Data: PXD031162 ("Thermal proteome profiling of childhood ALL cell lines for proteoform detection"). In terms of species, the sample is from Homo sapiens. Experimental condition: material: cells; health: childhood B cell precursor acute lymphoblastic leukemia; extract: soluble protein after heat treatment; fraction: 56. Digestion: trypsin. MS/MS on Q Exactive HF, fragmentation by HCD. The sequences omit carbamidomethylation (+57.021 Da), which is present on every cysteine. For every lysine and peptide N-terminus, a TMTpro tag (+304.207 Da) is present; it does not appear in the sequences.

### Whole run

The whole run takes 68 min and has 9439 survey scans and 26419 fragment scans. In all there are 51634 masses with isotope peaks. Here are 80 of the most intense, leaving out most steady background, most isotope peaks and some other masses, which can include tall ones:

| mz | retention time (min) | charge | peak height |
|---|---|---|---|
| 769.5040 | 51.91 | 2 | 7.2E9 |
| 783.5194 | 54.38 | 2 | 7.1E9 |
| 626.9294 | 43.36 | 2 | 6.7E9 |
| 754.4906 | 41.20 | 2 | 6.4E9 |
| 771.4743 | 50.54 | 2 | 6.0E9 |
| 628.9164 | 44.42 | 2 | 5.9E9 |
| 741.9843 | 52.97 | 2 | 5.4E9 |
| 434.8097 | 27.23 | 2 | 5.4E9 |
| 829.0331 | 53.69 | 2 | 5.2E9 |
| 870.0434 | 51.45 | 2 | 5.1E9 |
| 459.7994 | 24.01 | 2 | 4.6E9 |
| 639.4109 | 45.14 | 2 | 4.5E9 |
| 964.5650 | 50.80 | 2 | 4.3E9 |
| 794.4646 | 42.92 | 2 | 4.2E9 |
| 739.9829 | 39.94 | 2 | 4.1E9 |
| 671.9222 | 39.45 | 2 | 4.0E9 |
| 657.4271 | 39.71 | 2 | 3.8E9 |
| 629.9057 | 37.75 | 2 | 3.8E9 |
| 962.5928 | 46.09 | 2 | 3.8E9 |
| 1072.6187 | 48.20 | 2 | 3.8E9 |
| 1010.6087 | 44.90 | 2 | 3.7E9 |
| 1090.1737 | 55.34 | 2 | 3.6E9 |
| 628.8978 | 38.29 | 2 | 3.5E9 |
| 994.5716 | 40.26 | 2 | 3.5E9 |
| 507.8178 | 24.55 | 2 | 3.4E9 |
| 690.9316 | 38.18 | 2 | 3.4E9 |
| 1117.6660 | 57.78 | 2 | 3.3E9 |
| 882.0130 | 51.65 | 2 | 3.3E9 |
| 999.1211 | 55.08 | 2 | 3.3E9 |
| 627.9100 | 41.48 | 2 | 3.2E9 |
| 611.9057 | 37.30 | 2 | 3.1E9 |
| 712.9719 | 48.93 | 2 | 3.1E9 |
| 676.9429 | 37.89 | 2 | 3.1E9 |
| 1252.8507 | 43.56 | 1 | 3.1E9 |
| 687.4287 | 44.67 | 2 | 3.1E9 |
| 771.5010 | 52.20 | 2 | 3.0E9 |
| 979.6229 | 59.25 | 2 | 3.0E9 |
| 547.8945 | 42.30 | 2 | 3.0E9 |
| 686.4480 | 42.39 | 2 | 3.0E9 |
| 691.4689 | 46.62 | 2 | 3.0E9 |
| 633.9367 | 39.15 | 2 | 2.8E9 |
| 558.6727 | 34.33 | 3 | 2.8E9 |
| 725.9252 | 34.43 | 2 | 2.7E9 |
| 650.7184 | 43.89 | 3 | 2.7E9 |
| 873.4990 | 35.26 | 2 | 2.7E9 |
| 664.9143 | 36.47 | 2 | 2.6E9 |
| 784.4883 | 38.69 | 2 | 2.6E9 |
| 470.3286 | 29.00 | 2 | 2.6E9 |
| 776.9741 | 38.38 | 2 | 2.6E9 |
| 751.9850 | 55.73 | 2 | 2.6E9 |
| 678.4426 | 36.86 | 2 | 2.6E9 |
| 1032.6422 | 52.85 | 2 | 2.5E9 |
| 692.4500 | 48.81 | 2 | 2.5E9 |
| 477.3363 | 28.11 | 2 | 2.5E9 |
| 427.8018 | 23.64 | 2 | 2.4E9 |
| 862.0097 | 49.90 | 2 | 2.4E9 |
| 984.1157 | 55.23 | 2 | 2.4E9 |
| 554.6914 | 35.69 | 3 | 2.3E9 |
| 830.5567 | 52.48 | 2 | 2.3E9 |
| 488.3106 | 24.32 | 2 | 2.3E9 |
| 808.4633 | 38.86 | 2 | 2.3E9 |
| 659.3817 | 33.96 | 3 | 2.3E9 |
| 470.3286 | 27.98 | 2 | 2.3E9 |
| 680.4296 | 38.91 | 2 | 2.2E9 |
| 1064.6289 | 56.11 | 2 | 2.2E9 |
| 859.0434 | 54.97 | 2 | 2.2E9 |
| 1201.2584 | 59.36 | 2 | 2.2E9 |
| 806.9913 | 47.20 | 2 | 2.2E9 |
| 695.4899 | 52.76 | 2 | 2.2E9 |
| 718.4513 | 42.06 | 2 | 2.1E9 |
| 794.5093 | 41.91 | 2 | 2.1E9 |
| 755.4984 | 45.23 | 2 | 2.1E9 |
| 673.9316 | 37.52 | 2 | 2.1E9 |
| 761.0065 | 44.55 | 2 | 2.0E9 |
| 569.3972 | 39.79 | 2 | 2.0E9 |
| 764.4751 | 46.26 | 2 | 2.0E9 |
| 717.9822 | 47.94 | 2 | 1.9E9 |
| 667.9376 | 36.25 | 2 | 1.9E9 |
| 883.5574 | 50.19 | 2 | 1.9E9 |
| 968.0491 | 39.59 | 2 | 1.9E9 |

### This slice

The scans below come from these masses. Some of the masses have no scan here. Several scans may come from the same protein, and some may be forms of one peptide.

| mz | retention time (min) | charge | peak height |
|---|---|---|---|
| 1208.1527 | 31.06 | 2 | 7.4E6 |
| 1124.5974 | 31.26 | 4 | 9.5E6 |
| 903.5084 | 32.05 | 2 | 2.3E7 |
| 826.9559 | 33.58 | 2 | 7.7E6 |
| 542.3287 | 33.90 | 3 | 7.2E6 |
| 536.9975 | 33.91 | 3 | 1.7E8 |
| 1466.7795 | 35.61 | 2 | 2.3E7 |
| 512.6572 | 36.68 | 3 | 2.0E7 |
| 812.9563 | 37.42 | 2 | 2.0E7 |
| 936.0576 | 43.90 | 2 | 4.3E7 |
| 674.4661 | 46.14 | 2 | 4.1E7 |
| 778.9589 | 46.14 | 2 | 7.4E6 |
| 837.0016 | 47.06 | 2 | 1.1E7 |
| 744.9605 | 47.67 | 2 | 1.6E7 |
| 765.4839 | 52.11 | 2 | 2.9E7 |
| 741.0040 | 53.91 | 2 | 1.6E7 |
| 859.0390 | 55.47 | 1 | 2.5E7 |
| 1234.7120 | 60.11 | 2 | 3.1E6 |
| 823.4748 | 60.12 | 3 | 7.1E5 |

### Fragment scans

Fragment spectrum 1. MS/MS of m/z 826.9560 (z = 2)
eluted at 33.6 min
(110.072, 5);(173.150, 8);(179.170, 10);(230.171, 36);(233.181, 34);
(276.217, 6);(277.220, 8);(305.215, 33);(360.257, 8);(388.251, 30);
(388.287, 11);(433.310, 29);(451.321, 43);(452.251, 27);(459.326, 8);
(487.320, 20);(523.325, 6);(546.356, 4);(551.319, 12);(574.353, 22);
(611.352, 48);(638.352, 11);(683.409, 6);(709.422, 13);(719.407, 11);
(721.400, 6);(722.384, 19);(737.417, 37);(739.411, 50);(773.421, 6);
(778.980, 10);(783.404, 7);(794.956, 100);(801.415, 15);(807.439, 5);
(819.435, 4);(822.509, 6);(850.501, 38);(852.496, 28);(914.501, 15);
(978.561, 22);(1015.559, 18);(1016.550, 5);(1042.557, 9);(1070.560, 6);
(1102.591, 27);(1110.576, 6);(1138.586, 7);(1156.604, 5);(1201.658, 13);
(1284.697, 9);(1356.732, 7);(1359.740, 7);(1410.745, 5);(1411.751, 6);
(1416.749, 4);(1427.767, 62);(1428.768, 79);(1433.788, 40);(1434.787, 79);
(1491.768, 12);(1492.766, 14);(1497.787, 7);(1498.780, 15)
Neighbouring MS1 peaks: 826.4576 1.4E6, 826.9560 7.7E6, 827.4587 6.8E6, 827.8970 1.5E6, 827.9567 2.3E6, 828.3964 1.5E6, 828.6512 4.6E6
Peak identities: tag ion at 305.22, y1-H2O at 433.31, y1 at 451.32, b1 at 452.25, b2-CH4SO at 487.32, a2 at 523.33, b2 at 551.32, b3-CH4SO at 574.35, y2 at 611.35, b3 at 638.35, y3-H2O at 721.40, y3-NH3 at 722.38, b4-CH4SO at 737.42, y3 at 739.41, a4 at 773.42, b4-H2O at 783.40, parent-CH4SO^2 at 794.96, b4 at 801.42, b5-CH4SO at 850.50, y4 at 852.50, b5 at 914.50, b6-CH4SO at 978.56, y5 at 1015.56, b6 at 1042.56, y6 at 1102.59, b7-CH4SO at 1138.59, y7 at 1201.66
Likeliest peptide: M[Oxidation]VSYIQCK
Est. probability: 0.99
Protein: Ubiquitin carboxyl-terminal hydrolase 7 (USP7, Q93009)

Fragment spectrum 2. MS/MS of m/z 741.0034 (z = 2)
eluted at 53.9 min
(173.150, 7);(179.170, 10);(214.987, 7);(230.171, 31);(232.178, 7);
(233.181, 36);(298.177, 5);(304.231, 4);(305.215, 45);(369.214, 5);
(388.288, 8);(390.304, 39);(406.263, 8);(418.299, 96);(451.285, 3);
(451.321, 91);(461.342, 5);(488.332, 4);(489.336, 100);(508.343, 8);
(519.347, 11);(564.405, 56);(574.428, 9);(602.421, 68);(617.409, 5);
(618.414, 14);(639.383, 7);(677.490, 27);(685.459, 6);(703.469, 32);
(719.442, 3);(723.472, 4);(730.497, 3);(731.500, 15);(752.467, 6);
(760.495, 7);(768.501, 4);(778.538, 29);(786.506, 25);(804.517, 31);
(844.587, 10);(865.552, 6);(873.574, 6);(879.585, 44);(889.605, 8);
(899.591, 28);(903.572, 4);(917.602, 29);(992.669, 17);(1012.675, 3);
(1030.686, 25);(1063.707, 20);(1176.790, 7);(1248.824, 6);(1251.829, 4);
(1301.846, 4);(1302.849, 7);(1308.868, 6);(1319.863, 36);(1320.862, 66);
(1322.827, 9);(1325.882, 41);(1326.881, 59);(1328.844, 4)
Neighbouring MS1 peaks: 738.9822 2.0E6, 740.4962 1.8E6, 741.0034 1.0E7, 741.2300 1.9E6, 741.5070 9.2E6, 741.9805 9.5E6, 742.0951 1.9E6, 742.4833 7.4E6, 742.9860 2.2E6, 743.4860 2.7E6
Peak identities: tag ion at 305.22, a1 at 390.30, b1 at 418.30, y1 at 451.32, a2 at 461.34, b2 at 489.34, y2 at 564.41, a3 at 574.43, b3 at 602.42, y3 at 677.49, b4-H2O at 685.46, b4 at 703.47, y4 at 778.54, b5-H2O at 786.51, b5 at 804.52, y5 at 879.59, a6 at 889.61, b6-H2O at 899.59, b6 at 917.60, y6 at 992.67, b7-H2O at 1012.68, b7 at 1030.69, y7 at 1063.71
Likeliest peptide: LAITTLLK
Est. probability: 0.99
Protein: Coatomer subunit gamma-1 (COPG1, Q9Y678) (or a close relative)

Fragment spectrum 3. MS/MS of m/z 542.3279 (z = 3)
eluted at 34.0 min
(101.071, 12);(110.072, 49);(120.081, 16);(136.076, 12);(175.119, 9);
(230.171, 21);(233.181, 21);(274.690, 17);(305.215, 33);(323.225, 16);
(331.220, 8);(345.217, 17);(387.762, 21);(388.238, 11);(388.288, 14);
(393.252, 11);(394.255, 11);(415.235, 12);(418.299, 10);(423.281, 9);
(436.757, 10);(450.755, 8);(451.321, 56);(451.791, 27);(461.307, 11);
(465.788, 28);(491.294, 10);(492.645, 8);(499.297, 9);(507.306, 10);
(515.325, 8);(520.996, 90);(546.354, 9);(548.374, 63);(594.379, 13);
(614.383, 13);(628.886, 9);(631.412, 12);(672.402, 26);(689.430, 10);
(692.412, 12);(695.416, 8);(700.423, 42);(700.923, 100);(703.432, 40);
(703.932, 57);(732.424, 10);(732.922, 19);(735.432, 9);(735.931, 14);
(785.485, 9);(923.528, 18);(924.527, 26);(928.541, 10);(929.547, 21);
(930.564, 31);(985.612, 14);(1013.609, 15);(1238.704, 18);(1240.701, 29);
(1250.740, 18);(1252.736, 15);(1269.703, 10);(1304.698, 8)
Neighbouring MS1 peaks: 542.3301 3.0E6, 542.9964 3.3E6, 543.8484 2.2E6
Peak identities: Q immonium at 101.07, y2^2 at 274.69, tag ion at 305.22, b3^2 at 345.22, b4-NH3^2 at 393.25, y1 at 451.32, b5^2 at 465.79, parent-CH4SO^3 at 521.00, y2 at 548.37, y3-CH4SO at 631.41, b3-NH3 at 672.40, b3 at 689.43, y3 at 695.42, b4-NH3 at 785.49, b5 at 930.56, b6-CH4SO at 1013.61
Likeliest peptide: RVEIQM[Oxidation]PK
Est. probability: 0.98
Protein: Septin-9 (SEPTIN9, Q9UHD8)

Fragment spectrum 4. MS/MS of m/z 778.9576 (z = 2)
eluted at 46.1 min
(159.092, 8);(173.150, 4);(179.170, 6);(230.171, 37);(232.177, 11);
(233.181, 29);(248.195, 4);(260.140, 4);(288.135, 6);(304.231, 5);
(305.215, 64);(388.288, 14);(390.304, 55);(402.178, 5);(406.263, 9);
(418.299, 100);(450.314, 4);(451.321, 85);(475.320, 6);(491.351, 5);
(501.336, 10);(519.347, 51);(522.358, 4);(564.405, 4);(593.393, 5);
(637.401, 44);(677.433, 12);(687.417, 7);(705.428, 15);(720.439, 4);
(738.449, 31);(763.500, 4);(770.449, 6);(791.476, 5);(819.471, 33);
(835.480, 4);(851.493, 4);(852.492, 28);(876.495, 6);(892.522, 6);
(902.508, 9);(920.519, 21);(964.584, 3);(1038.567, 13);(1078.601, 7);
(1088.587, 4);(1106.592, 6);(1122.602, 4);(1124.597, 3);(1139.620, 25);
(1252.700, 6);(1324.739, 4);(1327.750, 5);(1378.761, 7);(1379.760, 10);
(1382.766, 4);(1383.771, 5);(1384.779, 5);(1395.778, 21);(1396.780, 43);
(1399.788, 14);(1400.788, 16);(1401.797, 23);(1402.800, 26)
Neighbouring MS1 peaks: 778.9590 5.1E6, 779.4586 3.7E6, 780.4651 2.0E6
Peak identities: W immonium at 159.09, internal TW-CO at 260.14, internal TW at 288.14, tag ion at 305.22, a1 at 390.30, internal TWN at 402.18, b1 at 418.30, y1 at 451.32, a2 at 491.35, b2-H2O at 501.34, b2 at 519.35, y2 at 637.40, a3 at 677.43, b3-H2O at 687.42, b3 at 705.43, y3-H2O at 720.44, y3 at 738.45, parent-NH3^2 at 770.45, a4 at 791.48, b4 at 819.47, y4 at 852.49, a5 at 892.52, b5-H2O at 902.51, b5 at 920.52, y5 at 1038.57, a6 at 1078.60, b6-H2O at 1088.59, b6 at 1106.59, y6-NH3 at 1122.60, y6 at 1139.62
Likeliest peptide: ITWNTWK
Est. probability: 0.99
Protein: NIF3-like protein 1 (NIF3L1, Q9GZT8)

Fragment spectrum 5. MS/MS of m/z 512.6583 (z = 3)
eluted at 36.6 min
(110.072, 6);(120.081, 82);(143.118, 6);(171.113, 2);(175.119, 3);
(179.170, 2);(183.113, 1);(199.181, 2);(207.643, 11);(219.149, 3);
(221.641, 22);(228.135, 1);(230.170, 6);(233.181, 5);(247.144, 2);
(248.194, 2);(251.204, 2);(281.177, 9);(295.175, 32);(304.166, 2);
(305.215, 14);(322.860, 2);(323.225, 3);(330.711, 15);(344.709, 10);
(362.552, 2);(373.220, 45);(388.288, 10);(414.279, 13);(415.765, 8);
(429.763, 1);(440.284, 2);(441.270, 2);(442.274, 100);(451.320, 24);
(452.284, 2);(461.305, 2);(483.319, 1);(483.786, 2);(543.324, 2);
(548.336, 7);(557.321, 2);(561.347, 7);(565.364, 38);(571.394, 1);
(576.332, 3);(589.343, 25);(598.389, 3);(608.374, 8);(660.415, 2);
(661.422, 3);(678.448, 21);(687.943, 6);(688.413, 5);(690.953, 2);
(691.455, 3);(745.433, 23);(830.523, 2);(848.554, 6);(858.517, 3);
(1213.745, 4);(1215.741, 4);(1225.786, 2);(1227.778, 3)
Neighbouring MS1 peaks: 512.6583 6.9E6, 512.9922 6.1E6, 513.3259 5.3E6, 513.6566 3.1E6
Peak identities: H immonium at 110.07, F immonium at 120.08, internal GI-CO at 143.12, internal GI at 171.11, internal FV-CO at 219.15, b1^2 at 221.64, internal LN at 228.14, internal FV at 247.14, b2^2 at 295.18, internal FVG at 304.17, tag ion at 305.22, b3^2 at 344.71, b4^2 at 373.22, a1 at 414.28, b5^2 at 429.76, b1 at 442.27, y1 at 451.32, b7^2 at 543.32, y2-NH3 at 548.34, a2 at 561.35, y2 at 565.36, b2 at 589.34, a3 at 660.42, y3-NH3 at 661.42, y3 at 678.45, b3 at 688.41, b4 at 745.43, a5 at 830.52, y5 at 848.55, b5 at 858.52
Likeliest peptide: HFVGILNK
Est. probability: 0.99
Protein: DNA-directed RNA polymerase I subunit RPA49 (POLR1E, Q9GZS1)

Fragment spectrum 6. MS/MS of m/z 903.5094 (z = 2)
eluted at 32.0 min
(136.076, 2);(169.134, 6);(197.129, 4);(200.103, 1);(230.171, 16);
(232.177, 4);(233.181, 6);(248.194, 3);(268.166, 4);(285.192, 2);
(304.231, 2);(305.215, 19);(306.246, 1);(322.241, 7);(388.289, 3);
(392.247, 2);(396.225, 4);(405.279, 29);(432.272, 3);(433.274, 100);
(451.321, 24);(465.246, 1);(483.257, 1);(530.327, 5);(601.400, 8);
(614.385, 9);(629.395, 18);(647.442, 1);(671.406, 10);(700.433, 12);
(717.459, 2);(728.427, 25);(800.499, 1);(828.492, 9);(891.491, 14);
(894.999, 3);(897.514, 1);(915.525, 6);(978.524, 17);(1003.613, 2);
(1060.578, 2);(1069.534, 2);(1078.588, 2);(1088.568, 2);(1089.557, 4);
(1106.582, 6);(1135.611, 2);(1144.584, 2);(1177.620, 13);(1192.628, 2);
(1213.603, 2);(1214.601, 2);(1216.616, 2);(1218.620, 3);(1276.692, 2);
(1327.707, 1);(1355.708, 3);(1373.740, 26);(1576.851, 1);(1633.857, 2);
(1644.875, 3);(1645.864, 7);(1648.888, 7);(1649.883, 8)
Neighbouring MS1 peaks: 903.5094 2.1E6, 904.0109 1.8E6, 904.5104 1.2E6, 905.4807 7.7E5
Peak identities: Y immonium at 136.08, internal PV-CO at 169.13, internal PV at 197.13, internal AQ at 200.10, internal PVA at 268.17, tag ion at 305.22, internal PVAQ at 396.23, a1 at 405.28, b1 at 433.27, y1 at 451.32, internal PVAQS at 483.26, b2 at 530.33, a3 at 601.40, y2 at 614.39, b3 at 629.40, y3 at 671.41, b4 at 700.43, y4 at 728.43, a5 at 800.50, b5 at 828.49, y5 at 891.49, parent-NH3^2 at 895.00, b6-H2O at 897.51, b6 at 915.53, y6 at 978.52, b7-H2O at 1060.58, b7 at 1078.59, y7-H2O at 1088.57, y7-NH3 at 1089.56, y7 at 1106.58, b8 at 1135.61, y8 at 1177.62, b9 at 1192.63, y9 at 1276.69, y10 at 1373.74
Likeliest peptide: QPVAQSYGGYK
Est. probability: 0.99
Protein: LIM and SH3 domain protein 1 (LASP1, Q14847)

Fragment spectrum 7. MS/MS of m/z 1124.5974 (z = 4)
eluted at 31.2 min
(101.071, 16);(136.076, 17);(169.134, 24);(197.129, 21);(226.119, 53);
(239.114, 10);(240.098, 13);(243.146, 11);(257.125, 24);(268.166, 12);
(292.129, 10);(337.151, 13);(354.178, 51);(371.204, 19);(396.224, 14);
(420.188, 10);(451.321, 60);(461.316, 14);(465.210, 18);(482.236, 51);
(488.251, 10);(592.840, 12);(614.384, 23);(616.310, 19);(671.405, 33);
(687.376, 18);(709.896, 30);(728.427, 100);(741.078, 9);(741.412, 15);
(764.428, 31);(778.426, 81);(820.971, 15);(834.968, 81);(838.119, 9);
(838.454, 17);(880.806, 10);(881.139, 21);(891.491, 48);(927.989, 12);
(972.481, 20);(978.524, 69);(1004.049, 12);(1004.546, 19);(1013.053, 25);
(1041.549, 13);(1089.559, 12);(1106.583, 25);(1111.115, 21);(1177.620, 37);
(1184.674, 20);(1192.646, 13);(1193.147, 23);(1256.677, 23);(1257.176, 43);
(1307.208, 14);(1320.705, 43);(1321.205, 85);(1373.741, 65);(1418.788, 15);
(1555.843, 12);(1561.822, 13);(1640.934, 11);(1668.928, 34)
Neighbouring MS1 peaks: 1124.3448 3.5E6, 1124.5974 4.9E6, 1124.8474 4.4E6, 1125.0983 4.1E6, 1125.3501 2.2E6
Peak identities: Q immonium at 101.07, Y immonium at 136.08, internal PV-CO at 169.13, internal PV at 197.13, internal QP at 226.12, internal QQ at 257.13, internal APV at 268.17, internal YQ at 292.13, internal QQP at 354.18, internal QPVA at 396.22, internal YQQ at 420.19, y1 at 451.32, b1 at 461.32, internal QQQP at 482.24, internal PVYQ at 488.25, b7^2 at 592.84, y2 at 614.38, internal PVYQQ at 616.31, y3 at 671.41, y10^2 at 687.38, b9^2 at 709.90, y4 at 728.43, b17^3 at 741.08, b17^3 M+1 at 741.41, b10^2 at 778.43, b11^2 at 834.97, b19^3 at 838.12, b19^3 M+1 at 838.45, b20^3 at 880.81, b20^3 M+1 at 881.14, y5 at 891.49, y14^2 at 927.99, y6 at 978.52, b15-H2O^2 at 1004.05, b15-NH3^2 at 1004.55, b15^2 at 1013.05, y7-NH3 at 1089.56, y7 at 1106.58, b17^2 at 1111.12, y8 at 1177.62, b7 at 1184.67, b18^2 at 1192.65, b18^2 M+1 at 1193.15, b19^2 at 1256.68, b19^2 M+1 at 1257.18, b20^2 at 1320.71, b20^2 M+1 at 1321.21, y10 at 1373.74, b9 at 1418.79, b10 at 1555.84, a11 at 1640.93, b11 at 1668.93
Likeliest peptide: RPLEQQQPHHIPTSAPVYQQPQQQPVAQSYGGYK with an M+1 precursor
Est. probability: 0.90
Protein: LIM and SH3 domain protein 1 (LASP1, Q14847)

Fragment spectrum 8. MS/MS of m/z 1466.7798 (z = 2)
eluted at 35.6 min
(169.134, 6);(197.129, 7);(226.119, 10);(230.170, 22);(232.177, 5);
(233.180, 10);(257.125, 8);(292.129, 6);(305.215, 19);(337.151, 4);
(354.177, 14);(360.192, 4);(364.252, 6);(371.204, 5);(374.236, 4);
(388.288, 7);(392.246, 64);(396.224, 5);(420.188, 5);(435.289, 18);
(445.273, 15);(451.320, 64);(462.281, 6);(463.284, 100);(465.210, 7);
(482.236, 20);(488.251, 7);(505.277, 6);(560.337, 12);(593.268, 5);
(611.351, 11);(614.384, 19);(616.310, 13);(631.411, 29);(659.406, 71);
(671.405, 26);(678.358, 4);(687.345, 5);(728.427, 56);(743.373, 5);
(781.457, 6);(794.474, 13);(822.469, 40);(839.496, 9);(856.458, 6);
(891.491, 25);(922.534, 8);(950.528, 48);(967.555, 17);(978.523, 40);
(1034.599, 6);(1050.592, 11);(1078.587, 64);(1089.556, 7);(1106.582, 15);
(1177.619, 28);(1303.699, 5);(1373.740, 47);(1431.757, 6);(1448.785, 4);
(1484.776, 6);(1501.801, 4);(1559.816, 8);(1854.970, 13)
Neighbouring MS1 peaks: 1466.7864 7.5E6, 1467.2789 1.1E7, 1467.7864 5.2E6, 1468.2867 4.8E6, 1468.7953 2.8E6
Compared with scan 6, the neutral mass is about 1126.54 Da heavier. Shared peaks include that scan's y2, y3, y4, y5, y6, y7, y8 and y10. Moved by the same mass: scan 6's b1 to 1559.82 (b11 here).
Peak identities: internal PV-CO at 169.13, internal PV at 197.13, internal QP at 226.12, internal QQ at 257.13, internal YQ at 292.13, tag ion at 305.22, internal QQP at 354.18, internal PVY at 360.19, a1 at 364.25, b1 at 392.25, internal QPVA at 396.22, internal YQQ at 420.19, a2 at 435.29, b2-H2O at 445.27, y1 at 451.32, b2 at 463.28, internal QQPQ at 482.24, internal PVYQ at 488.25, b3 at 560.34, y2 at 614.38, internal PVYQQ at 616.31, a4 at 631.41, b4 at 659.41, y3 at 671.41, internal PQQQPV at 678.36, y4 at 728.43, a5 at 794.47, b5 at 822.47, y5 at 891.49, a6 at 922.53, b6 at 950.53, y6 at 978.52, a7 at 1050.59, b7 at 1078.59, y7-NH3 at 1089.56, y7 at 1106.58, y8 at 1177.62, b9 at 1303.70, y10 at 1373.74, b10 at 1431.76, y11-NH3 at 1484.78, y11 at 1501.80, b11 at 1559.82, y14 at 1854.97
Likeliest peptide: SAPVYQQPQQQPVAQSYGGYK
Est. probability: 0.99
Protein: LIM and SH3 domain protein 1 (LASP1, Q14847)

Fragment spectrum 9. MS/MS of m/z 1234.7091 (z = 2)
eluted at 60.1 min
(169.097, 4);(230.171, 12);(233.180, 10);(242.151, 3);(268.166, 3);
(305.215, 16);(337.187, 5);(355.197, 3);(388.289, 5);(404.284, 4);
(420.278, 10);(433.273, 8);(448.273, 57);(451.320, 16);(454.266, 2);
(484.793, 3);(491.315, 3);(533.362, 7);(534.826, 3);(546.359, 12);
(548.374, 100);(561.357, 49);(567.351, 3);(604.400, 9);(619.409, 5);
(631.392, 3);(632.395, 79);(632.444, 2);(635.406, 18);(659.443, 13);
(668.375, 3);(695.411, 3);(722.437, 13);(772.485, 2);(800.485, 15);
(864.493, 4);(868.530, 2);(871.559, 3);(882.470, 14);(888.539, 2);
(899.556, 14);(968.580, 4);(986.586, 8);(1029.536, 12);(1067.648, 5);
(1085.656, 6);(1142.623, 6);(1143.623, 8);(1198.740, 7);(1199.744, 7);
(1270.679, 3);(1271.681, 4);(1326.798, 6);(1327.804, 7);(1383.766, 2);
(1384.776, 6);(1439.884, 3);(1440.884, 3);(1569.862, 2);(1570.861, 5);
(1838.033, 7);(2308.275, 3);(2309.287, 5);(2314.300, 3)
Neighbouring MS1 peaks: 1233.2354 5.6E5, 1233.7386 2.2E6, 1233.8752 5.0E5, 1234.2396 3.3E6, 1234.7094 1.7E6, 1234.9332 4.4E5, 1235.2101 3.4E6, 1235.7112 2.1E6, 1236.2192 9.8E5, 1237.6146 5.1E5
Peak identities: internal AP at 169.10, internal LQ at 242.15, internal PAV at 268.17, tag ion at 305.22, internal PAVS at 355.20, a1 at 420.28, b1 at 448.27, y1 at 451.32, internal PAVSV at 454.27, a2 at 533.36, y2 at 548.37, b2 at 561.36, internal PAVSVL at 567.35, a3 at 604.40, b3 at 632.40, y3 at 635.41, y4 at 722.44, a5 at 772.49, b5 at 800.49, a6 at 871.56, y5 at 882.47, b6 at 899.56, b7-H2O at 968.58, b7 at 986.59, y6 at 1029.54, b8-H2O at 1067.65, b8 at 1085.66, y7 at 1142.62, y7 M+1 at 1143.62, b9 at 1198.74, b9 M+1 at 1199.74, y8 at 1270.68, y8 M+1 at 1271.68, b10 at 1326.80, b10 M+1 at 1327.80, y9 at 1383.77, b11 at 1439.88, b11 M+1 at 1440.88, y11 at 1569.86
Likeliest peptide: E[Methyl]LAPAVSVLQLFCSSPK
Est. probability: 0.90
Protein: Coatomer subunit gamma-1 (COPG1, Q9Y678) (or a close relative)

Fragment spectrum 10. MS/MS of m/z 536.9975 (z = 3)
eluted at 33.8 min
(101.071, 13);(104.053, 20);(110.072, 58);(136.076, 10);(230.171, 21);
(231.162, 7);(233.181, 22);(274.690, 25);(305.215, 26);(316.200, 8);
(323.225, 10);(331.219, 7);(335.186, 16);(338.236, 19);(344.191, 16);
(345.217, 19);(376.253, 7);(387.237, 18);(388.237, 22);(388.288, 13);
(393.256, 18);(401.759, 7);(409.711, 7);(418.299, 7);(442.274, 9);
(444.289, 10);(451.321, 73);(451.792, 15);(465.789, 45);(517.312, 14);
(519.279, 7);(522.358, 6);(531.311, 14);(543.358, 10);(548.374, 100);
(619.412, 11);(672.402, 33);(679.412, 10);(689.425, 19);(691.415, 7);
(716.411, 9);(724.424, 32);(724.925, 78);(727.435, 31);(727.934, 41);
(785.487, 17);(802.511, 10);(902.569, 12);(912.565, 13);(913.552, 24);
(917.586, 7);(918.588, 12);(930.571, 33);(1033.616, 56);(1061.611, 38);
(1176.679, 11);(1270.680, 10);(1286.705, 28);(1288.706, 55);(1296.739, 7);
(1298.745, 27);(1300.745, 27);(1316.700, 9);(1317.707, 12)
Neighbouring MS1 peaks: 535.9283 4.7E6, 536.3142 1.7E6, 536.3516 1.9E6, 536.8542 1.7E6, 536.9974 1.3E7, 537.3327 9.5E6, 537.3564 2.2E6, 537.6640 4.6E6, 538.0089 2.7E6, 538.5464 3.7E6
Against scan 3, this peptide measures about 15.99 Da lighter. The peaks in common include that scan's b3, b3^2, b5, b5^2, y1, y2 and y2^2. Shifted by that mass: scan 3's y3 to 679.41.
Peak identities: Q immonium at 101.07, M immonium at 104.05, b1^2 at 231.16, y2^2 at 274.69, tag ion at 305.22, b3^2 at 345.22, b4^2 at 401.76, y1 at 451.32, b5^2 at 465.79, b6^2 at 531.31, b2-NH3 at 543.36, y2 at 548.37, b3-NH3 at 672.40, y3 at 679.41, b3 at 689.43, b4-NH3 at 785.49, b4 at 802.51, b5-H2O at 912.57, b5-NH3 at 913.55, b5 at 930.57, a6 at 1033.62, b6 at 1061.61
Likeliest peptide: RVEIQMPK
Est. probability: 0.99
Protein: Septin-9 (SEPTIN9, Q9UHD8)

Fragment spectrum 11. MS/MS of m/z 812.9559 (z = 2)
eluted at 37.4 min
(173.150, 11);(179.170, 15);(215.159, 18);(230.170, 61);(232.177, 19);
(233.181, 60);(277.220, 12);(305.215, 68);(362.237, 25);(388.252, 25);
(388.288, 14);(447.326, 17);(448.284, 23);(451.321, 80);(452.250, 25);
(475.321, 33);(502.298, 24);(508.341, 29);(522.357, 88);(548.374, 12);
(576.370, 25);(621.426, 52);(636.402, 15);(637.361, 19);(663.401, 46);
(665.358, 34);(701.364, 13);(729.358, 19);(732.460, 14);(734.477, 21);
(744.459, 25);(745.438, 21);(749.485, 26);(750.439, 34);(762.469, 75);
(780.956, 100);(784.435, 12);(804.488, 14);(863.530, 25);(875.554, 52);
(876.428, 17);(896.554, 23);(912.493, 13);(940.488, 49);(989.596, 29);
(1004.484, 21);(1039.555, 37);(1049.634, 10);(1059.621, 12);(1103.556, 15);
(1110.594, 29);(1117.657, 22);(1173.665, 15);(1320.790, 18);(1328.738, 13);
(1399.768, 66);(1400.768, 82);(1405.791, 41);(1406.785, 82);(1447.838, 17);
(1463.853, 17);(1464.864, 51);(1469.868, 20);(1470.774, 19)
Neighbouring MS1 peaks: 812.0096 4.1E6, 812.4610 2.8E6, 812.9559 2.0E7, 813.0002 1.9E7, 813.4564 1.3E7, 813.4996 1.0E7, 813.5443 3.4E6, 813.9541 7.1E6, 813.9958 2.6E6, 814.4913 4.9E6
Peak identities: tag ion at 305.22, y1 at 451.32, b1 at 452.25, b2-CH4SO at 502.30, y2 at 522.36, y3 at 621.43, b3-CH4SO at 665.36, a3 at 701.36, b3 at 729.36, y4-NH3 at 732.46, y4 at 749.49, parent-CH4SO^2 at 780.96, b4 at 876.43, y5 at 896.55, b5-CH4SO at 940.49, b5 at 1004.48, b6-CH4SO at 1039.56, y6 at 1059.62, b6 at 1103.56, b7-CH4SO at 1110.59, y7 at 1173.67
Likeliest peptide: M[Oxidation]NYFQVAK
Est. probability: 0.99
Protein: Ubiquitin carboxyl-terminal hydrolase 7 (USP7, Q93009)

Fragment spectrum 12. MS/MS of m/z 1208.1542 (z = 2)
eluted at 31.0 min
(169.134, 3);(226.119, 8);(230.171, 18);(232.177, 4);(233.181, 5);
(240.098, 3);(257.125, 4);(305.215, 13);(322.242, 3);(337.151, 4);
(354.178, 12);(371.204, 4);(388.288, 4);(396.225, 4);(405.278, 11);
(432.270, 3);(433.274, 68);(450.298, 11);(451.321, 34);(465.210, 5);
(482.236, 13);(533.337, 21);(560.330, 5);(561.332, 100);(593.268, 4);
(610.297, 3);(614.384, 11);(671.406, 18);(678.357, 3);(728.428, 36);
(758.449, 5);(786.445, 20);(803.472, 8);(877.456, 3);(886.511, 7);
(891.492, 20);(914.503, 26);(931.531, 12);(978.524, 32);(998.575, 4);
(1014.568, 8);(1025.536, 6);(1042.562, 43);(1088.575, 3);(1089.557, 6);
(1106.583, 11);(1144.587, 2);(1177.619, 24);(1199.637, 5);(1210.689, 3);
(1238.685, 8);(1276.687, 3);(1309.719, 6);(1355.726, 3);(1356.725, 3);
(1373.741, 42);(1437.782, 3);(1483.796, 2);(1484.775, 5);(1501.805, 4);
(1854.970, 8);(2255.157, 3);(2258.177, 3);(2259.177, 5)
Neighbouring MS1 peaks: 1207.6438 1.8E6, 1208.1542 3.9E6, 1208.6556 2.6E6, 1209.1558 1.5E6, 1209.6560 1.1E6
Against scan 8, this peptide measures about 517.25 Da lighter. Recurring here: scan 8's y4, y5, y6, y7, y8, y10, y11 and y14. Shifted by that mass: scan 8's b6 to 433.27 (b1 here), b7 to 561.33 (b2 here), b9 to 786.45 (b4 here), b10 to 914.50 (b5 here), b11 to 1042.56 (b6 here).
Peak identities: internal QP at 226.12, internal QQ at 257.13, tag ion at 305.22, internal QPQ at 354.18, internal QPVA at 396.23, a1 at 405.28, b1 at 433.27, y1 at 451.32, internal QPQQ at 482.24, a2 at 533.34, b2 at 561.33, y2 at 614.38, y3 at 671.41, internal PQQQPV at 678.36, y4 at 728.43, a4 at 758.45, b4 at 786.45, a5 at 886.51, y5 at 891.49, b5 at 914.50, y6 at 978.52, a6 at 1014.57, b6-NH3 at 1025.54, b6 at 1042.56, y7-H2O at 1088.58, y7-NH3 at 1089.56, y7 at 1106.58, y8 at 1177.62, parent-NH3^2 at 1199.64, a8 at 1210.69, b8 at 1238.69, y9 at 1276.69, b9 at 1309.72, y10-H2O at 1355.73, y10-NH3 at 1356.73, y10 at 1373.74, b10 at 1437.78, y11-H2O at 1483.80, y11-NH3 at 1484.78, y11 at 1501.81, y14 at 1854.97
Likeliest peptide: QQPQQQPVAQSYGGYK
Est. probability: 0.99
Protein: LIM and SH3 domain protein 1 (LASP1, Q14847)

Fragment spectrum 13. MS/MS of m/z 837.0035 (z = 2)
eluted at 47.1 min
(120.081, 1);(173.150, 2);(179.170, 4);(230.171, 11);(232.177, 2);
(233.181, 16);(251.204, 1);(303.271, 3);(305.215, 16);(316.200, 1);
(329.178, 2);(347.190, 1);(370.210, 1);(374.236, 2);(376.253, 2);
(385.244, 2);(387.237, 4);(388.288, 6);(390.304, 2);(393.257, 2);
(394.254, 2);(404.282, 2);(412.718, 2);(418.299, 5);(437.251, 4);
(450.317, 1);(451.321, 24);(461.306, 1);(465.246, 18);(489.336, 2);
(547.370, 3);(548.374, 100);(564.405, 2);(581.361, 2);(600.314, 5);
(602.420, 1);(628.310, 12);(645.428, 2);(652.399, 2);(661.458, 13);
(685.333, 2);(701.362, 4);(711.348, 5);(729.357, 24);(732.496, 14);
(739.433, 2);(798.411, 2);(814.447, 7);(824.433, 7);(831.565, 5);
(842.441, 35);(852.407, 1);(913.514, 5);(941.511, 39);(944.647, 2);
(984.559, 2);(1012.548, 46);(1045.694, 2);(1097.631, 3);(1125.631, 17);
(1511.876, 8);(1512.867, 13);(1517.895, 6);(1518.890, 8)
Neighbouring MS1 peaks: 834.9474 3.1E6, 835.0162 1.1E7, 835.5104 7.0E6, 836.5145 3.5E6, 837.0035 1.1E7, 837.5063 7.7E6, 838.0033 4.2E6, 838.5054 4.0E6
Peak identities: tag ion at 305.22, internal TLVA at 385.24, a1 at 437.25, y1 at 451.32, b1 at 465.25, y2 at 548.37, a2 at 600.31, b2 at 628.31, y3 at 661.46, a3 at 701.36, b3-H2O at 711.35, b3 at 729.36, y4 at 732.50, a4 at 814.45, b4-H2O at 824.43, y5 at 831.57, b4 at 842.44, a5 at 913.51, b5 at 941.51, y6 at 944.65, a6 at 984.56, b6 at 1012.55, y7 at 1045.69, a7 at 1097.63, b7 at 1125.63
Likeliest peptide: CYTLVALPK
Est. probability: 0.99
Protein: Coatomer subunit gamma-1 (COPG1, Q9Y678)

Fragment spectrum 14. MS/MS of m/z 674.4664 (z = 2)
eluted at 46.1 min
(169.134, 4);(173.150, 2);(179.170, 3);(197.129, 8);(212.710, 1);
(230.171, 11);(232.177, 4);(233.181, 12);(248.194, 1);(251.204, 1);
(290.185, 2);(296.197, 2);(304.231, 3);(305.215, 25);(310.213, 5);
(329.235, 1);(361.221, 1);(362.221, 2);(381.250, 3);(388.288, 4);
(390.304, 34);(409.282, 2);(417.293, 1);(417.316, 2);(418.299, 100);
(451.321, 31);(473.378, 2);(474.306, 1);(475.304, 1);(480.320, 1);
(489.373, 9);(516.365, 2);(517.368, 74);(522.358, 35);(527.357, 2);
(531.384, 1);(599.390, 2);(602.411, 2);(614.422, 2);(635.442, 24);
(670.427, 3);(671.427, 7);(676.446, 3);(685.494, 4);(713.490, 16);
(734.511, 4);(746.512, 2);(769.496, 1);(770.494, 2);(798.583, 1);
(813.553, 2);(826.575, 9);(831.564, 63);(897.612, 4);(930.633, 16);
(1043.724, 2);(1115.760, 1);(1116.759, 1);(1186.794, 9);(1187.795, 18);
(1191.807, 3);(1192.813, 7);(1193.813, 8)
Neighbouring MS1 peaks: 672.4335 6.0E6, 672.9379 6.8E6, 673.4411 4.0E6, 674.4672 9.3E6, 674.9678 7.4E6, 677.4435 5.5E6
Peak identities: internal VP-CO at 169.13, internal VP at 197.13, internal VPV at 296.20, tag ion at 305.22, internal PVI at 310.21, internal PVIA at 381.25, a1 at 390.30, internal VPVI at 409.28, b1 at 418.30, y1 at 451.32, a2 at 489.37, b2 at 517.37, y2 at 522.36, b3 at 614.42, y3 at 635.44, a4 at 685.49, b4 at 713.49, y4 at 734.51, a5 at 798.58, b5 at 826.58, y5 at 831.56, b6 at 897.61, y6 at 930.63
Likeliest peptide: IVPVIAK
Est. probability: 0.99
Protein: Septin-9 (SEPTIN9, Q9UHD8) (or a close relative)

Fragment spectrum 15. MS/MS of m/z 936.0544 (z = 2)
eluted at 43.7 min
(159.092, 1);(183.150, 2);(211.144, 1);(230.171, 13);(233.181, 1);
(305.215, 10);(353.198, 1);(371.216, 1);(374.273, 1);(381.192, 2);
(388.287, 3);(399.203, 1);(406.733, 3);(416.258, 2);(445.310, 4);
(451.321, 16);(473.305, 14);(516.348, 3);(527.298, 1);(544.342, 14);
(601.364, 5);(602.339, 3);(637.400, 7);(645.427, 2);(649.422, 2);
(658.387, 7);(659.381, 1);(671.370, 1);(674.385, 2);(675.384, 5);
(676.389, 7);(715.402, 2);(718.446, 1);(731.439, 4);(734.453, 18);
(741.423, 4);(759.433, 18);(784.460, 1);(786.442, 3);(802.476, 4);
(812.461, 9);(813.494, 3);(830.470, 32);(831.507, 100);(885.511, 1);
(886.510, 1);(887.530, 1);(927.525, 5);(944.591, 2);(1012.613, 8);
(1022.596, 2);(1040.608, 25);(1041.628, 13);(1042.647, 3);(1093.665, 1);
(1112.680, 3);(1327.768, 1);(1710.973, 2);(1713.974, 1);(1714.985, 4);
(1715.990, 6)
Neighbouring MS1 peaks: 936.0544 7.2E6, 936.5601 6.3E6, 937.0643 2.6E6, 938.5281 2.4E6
Peak identities: W immonium at 159.09, internal PL-CO at 183.15, internal PL at 211.14, tag ion at 305.22, a1 at 374.27, internal PPW at 381.19, a2 at 445.31, y1 at 451.32, b2 at 473.31, a3 at 516.35, b3 at 544.34, b4 at 601.36, y2 at 637.40, b5 at 658.39, a6 at 731.44, y3 at 734.45, b6-H2O at 741.42, b6 at 759.43, a7 at 802.48, b7-H2O at 812.46, y4-H2O at 813.49, b7 at 830.47, y4 at 831.51, b8 at 927.53, y5 at 944.59, a9 at 1012.61, b9-H2O at 1022.60, b9 at 1040.61, y7 at 1112.68, y10 at 1327.77
Likeliest peptide: PAAGGTAPLPPWK
Est. probability: 0.99
Protein: Zyxin (ZYX, Q15942)

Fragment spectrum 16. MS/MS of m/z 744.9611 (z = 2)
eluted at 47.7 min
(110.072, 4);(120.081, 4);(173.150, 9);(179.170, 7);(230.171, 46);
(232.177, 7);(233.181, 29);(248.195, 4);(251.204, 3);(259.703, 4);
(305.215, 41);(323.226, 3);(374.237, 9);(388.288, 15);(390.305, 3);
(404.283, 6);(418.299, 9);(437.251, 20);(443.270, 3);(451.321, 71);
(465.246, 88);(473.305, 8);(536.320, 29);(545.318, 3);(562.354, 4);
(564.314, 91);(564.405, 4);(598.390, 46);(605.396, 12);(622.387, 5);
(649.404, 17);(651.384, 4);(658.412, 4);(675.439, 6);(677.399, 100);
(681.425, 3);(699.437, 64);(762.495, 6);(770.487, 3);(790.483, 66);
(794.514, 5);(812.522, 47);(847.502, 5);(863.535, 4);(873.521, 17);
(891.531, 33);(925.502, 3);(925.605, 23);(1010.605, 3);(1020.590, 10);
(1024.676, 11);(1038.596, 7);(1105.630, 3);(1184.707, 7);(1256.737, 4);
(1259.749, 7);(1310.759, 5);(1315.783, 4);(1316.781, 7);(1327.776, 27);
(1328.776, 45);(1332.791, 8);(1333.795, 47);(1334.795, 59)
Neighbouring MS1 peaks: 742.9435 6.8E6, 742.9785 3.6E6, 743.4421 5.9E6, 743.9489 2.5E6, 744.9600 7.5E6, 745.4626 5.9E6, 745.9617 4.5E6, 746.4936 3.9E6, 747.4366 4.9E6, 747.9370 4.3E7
Peak identities: F immonium at 120.08, tag ion at 305.22, a1 at 437.25, y1 at 451.32, b1 at 465.25, a2 at 536.32, b2 at 564.31, y2 at 598.39, a3 at 649.40, b3 at 677.40, y3-H2O at 681.43, y3 at 699.44, b4 at 790.48, y4-H2O at 794.51, y4 at 812.52, a5 at 863.54, b5-H2O at 873.52, b5 at 891.53, y5 at 925.61, a6 at 1010.61, b6-H2O at 1020.59, y6 at 1024.68, b6 at 1038.60
Likeliest peptide: CVILTFK
Est. probability: 0.99
Protein: Glucose-6-phosphate 1-dehydrogenase (G6PD, P11413)

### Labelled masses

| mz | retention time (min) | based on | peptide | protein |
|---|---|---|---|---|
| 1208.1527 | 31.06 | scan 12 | QQPQQQPVAQSYGGYK | LASP1 |
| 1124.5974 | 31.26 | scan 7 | RPLEQQQPHHIPTSAPVYQQPQQQPVAQSYGGYK with an M+1 precursor | LASP1 |
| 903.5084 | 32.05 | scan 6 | QPVAQSYGGYK | LASP1 |
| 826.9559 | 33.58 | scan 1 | M[Oxidation]VSYIQCK | USP7 |
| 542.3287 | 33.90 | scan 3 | RVEIQM[Oxidation]PK | SEPTIN9 |
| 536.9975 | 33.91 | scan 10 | RVEIQMPK | SEPTIN9 |
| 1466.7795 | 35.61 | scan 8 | SAPVYQQPQQQPVAQSYGGYK | LASP1 |
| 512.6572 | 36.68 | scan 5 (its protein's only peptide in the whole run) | HFVGILNK | POLR1E (rests on one peptide) |
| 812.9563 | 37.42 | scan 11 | M[Oxidation]NYFQVAK | USP7 |
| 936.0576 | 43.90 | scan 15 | PAAGGTAPLPPWK | ZYX |
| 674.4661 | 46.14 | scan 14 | IVPVIAK | SEPTIN9 (or a close relative) |
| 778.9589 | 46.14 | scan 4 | ITWNTWK | NIF3L1 |
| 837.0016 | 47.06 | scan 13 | CYTLVALPK | COPG1 |
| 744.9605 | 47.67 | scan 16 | CVILTFK | G6PD |
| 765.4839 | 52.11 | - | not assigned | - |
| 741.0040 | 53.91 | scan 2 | LAITTLLK | COPG1 (or a close relative) |
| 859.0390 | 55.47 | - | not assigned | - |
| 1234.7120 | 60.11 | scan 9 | E[Methyl]LAPAVSVLQLFCSSPK | COPG1 (or a close relative) |
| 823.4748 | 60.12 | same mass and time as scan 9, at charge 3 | E[Methyl]LAPAVSVLQLFCSSPK | COPG1 (or a close relative) |

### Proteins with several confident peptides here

- Scans 1 and 11: 2 peptides of Ubiquitin carboxyl-terminal hydrolase 7 (USP7, Q93009). These scans cover residues 328-335 and 817-824 of its 1102 residues.
- Scans 2, 9 and 13: 3 peptides of Coatomer subunit gamma-1 (COPG1, Q9Y678). These scans cover residues 284-300, 343-350 and 706-714 of its 874 residues. 2 of the peptides could also come from a close relative.
- Scans 3, 10 and 14: 2 peptides of Septin-9 (SEPTIN9, Q9UHD8). These scans cover residues 187-194 and 439-445 of its 586 residues. 1 of the peptides could also come from a close relative.
- Scans 6, 7, 8 and 12: 4 peptides of LIM and SH3 domain protein 1 (LASP1, Q14847). These scans cover residues 154-187 of its 261 residues.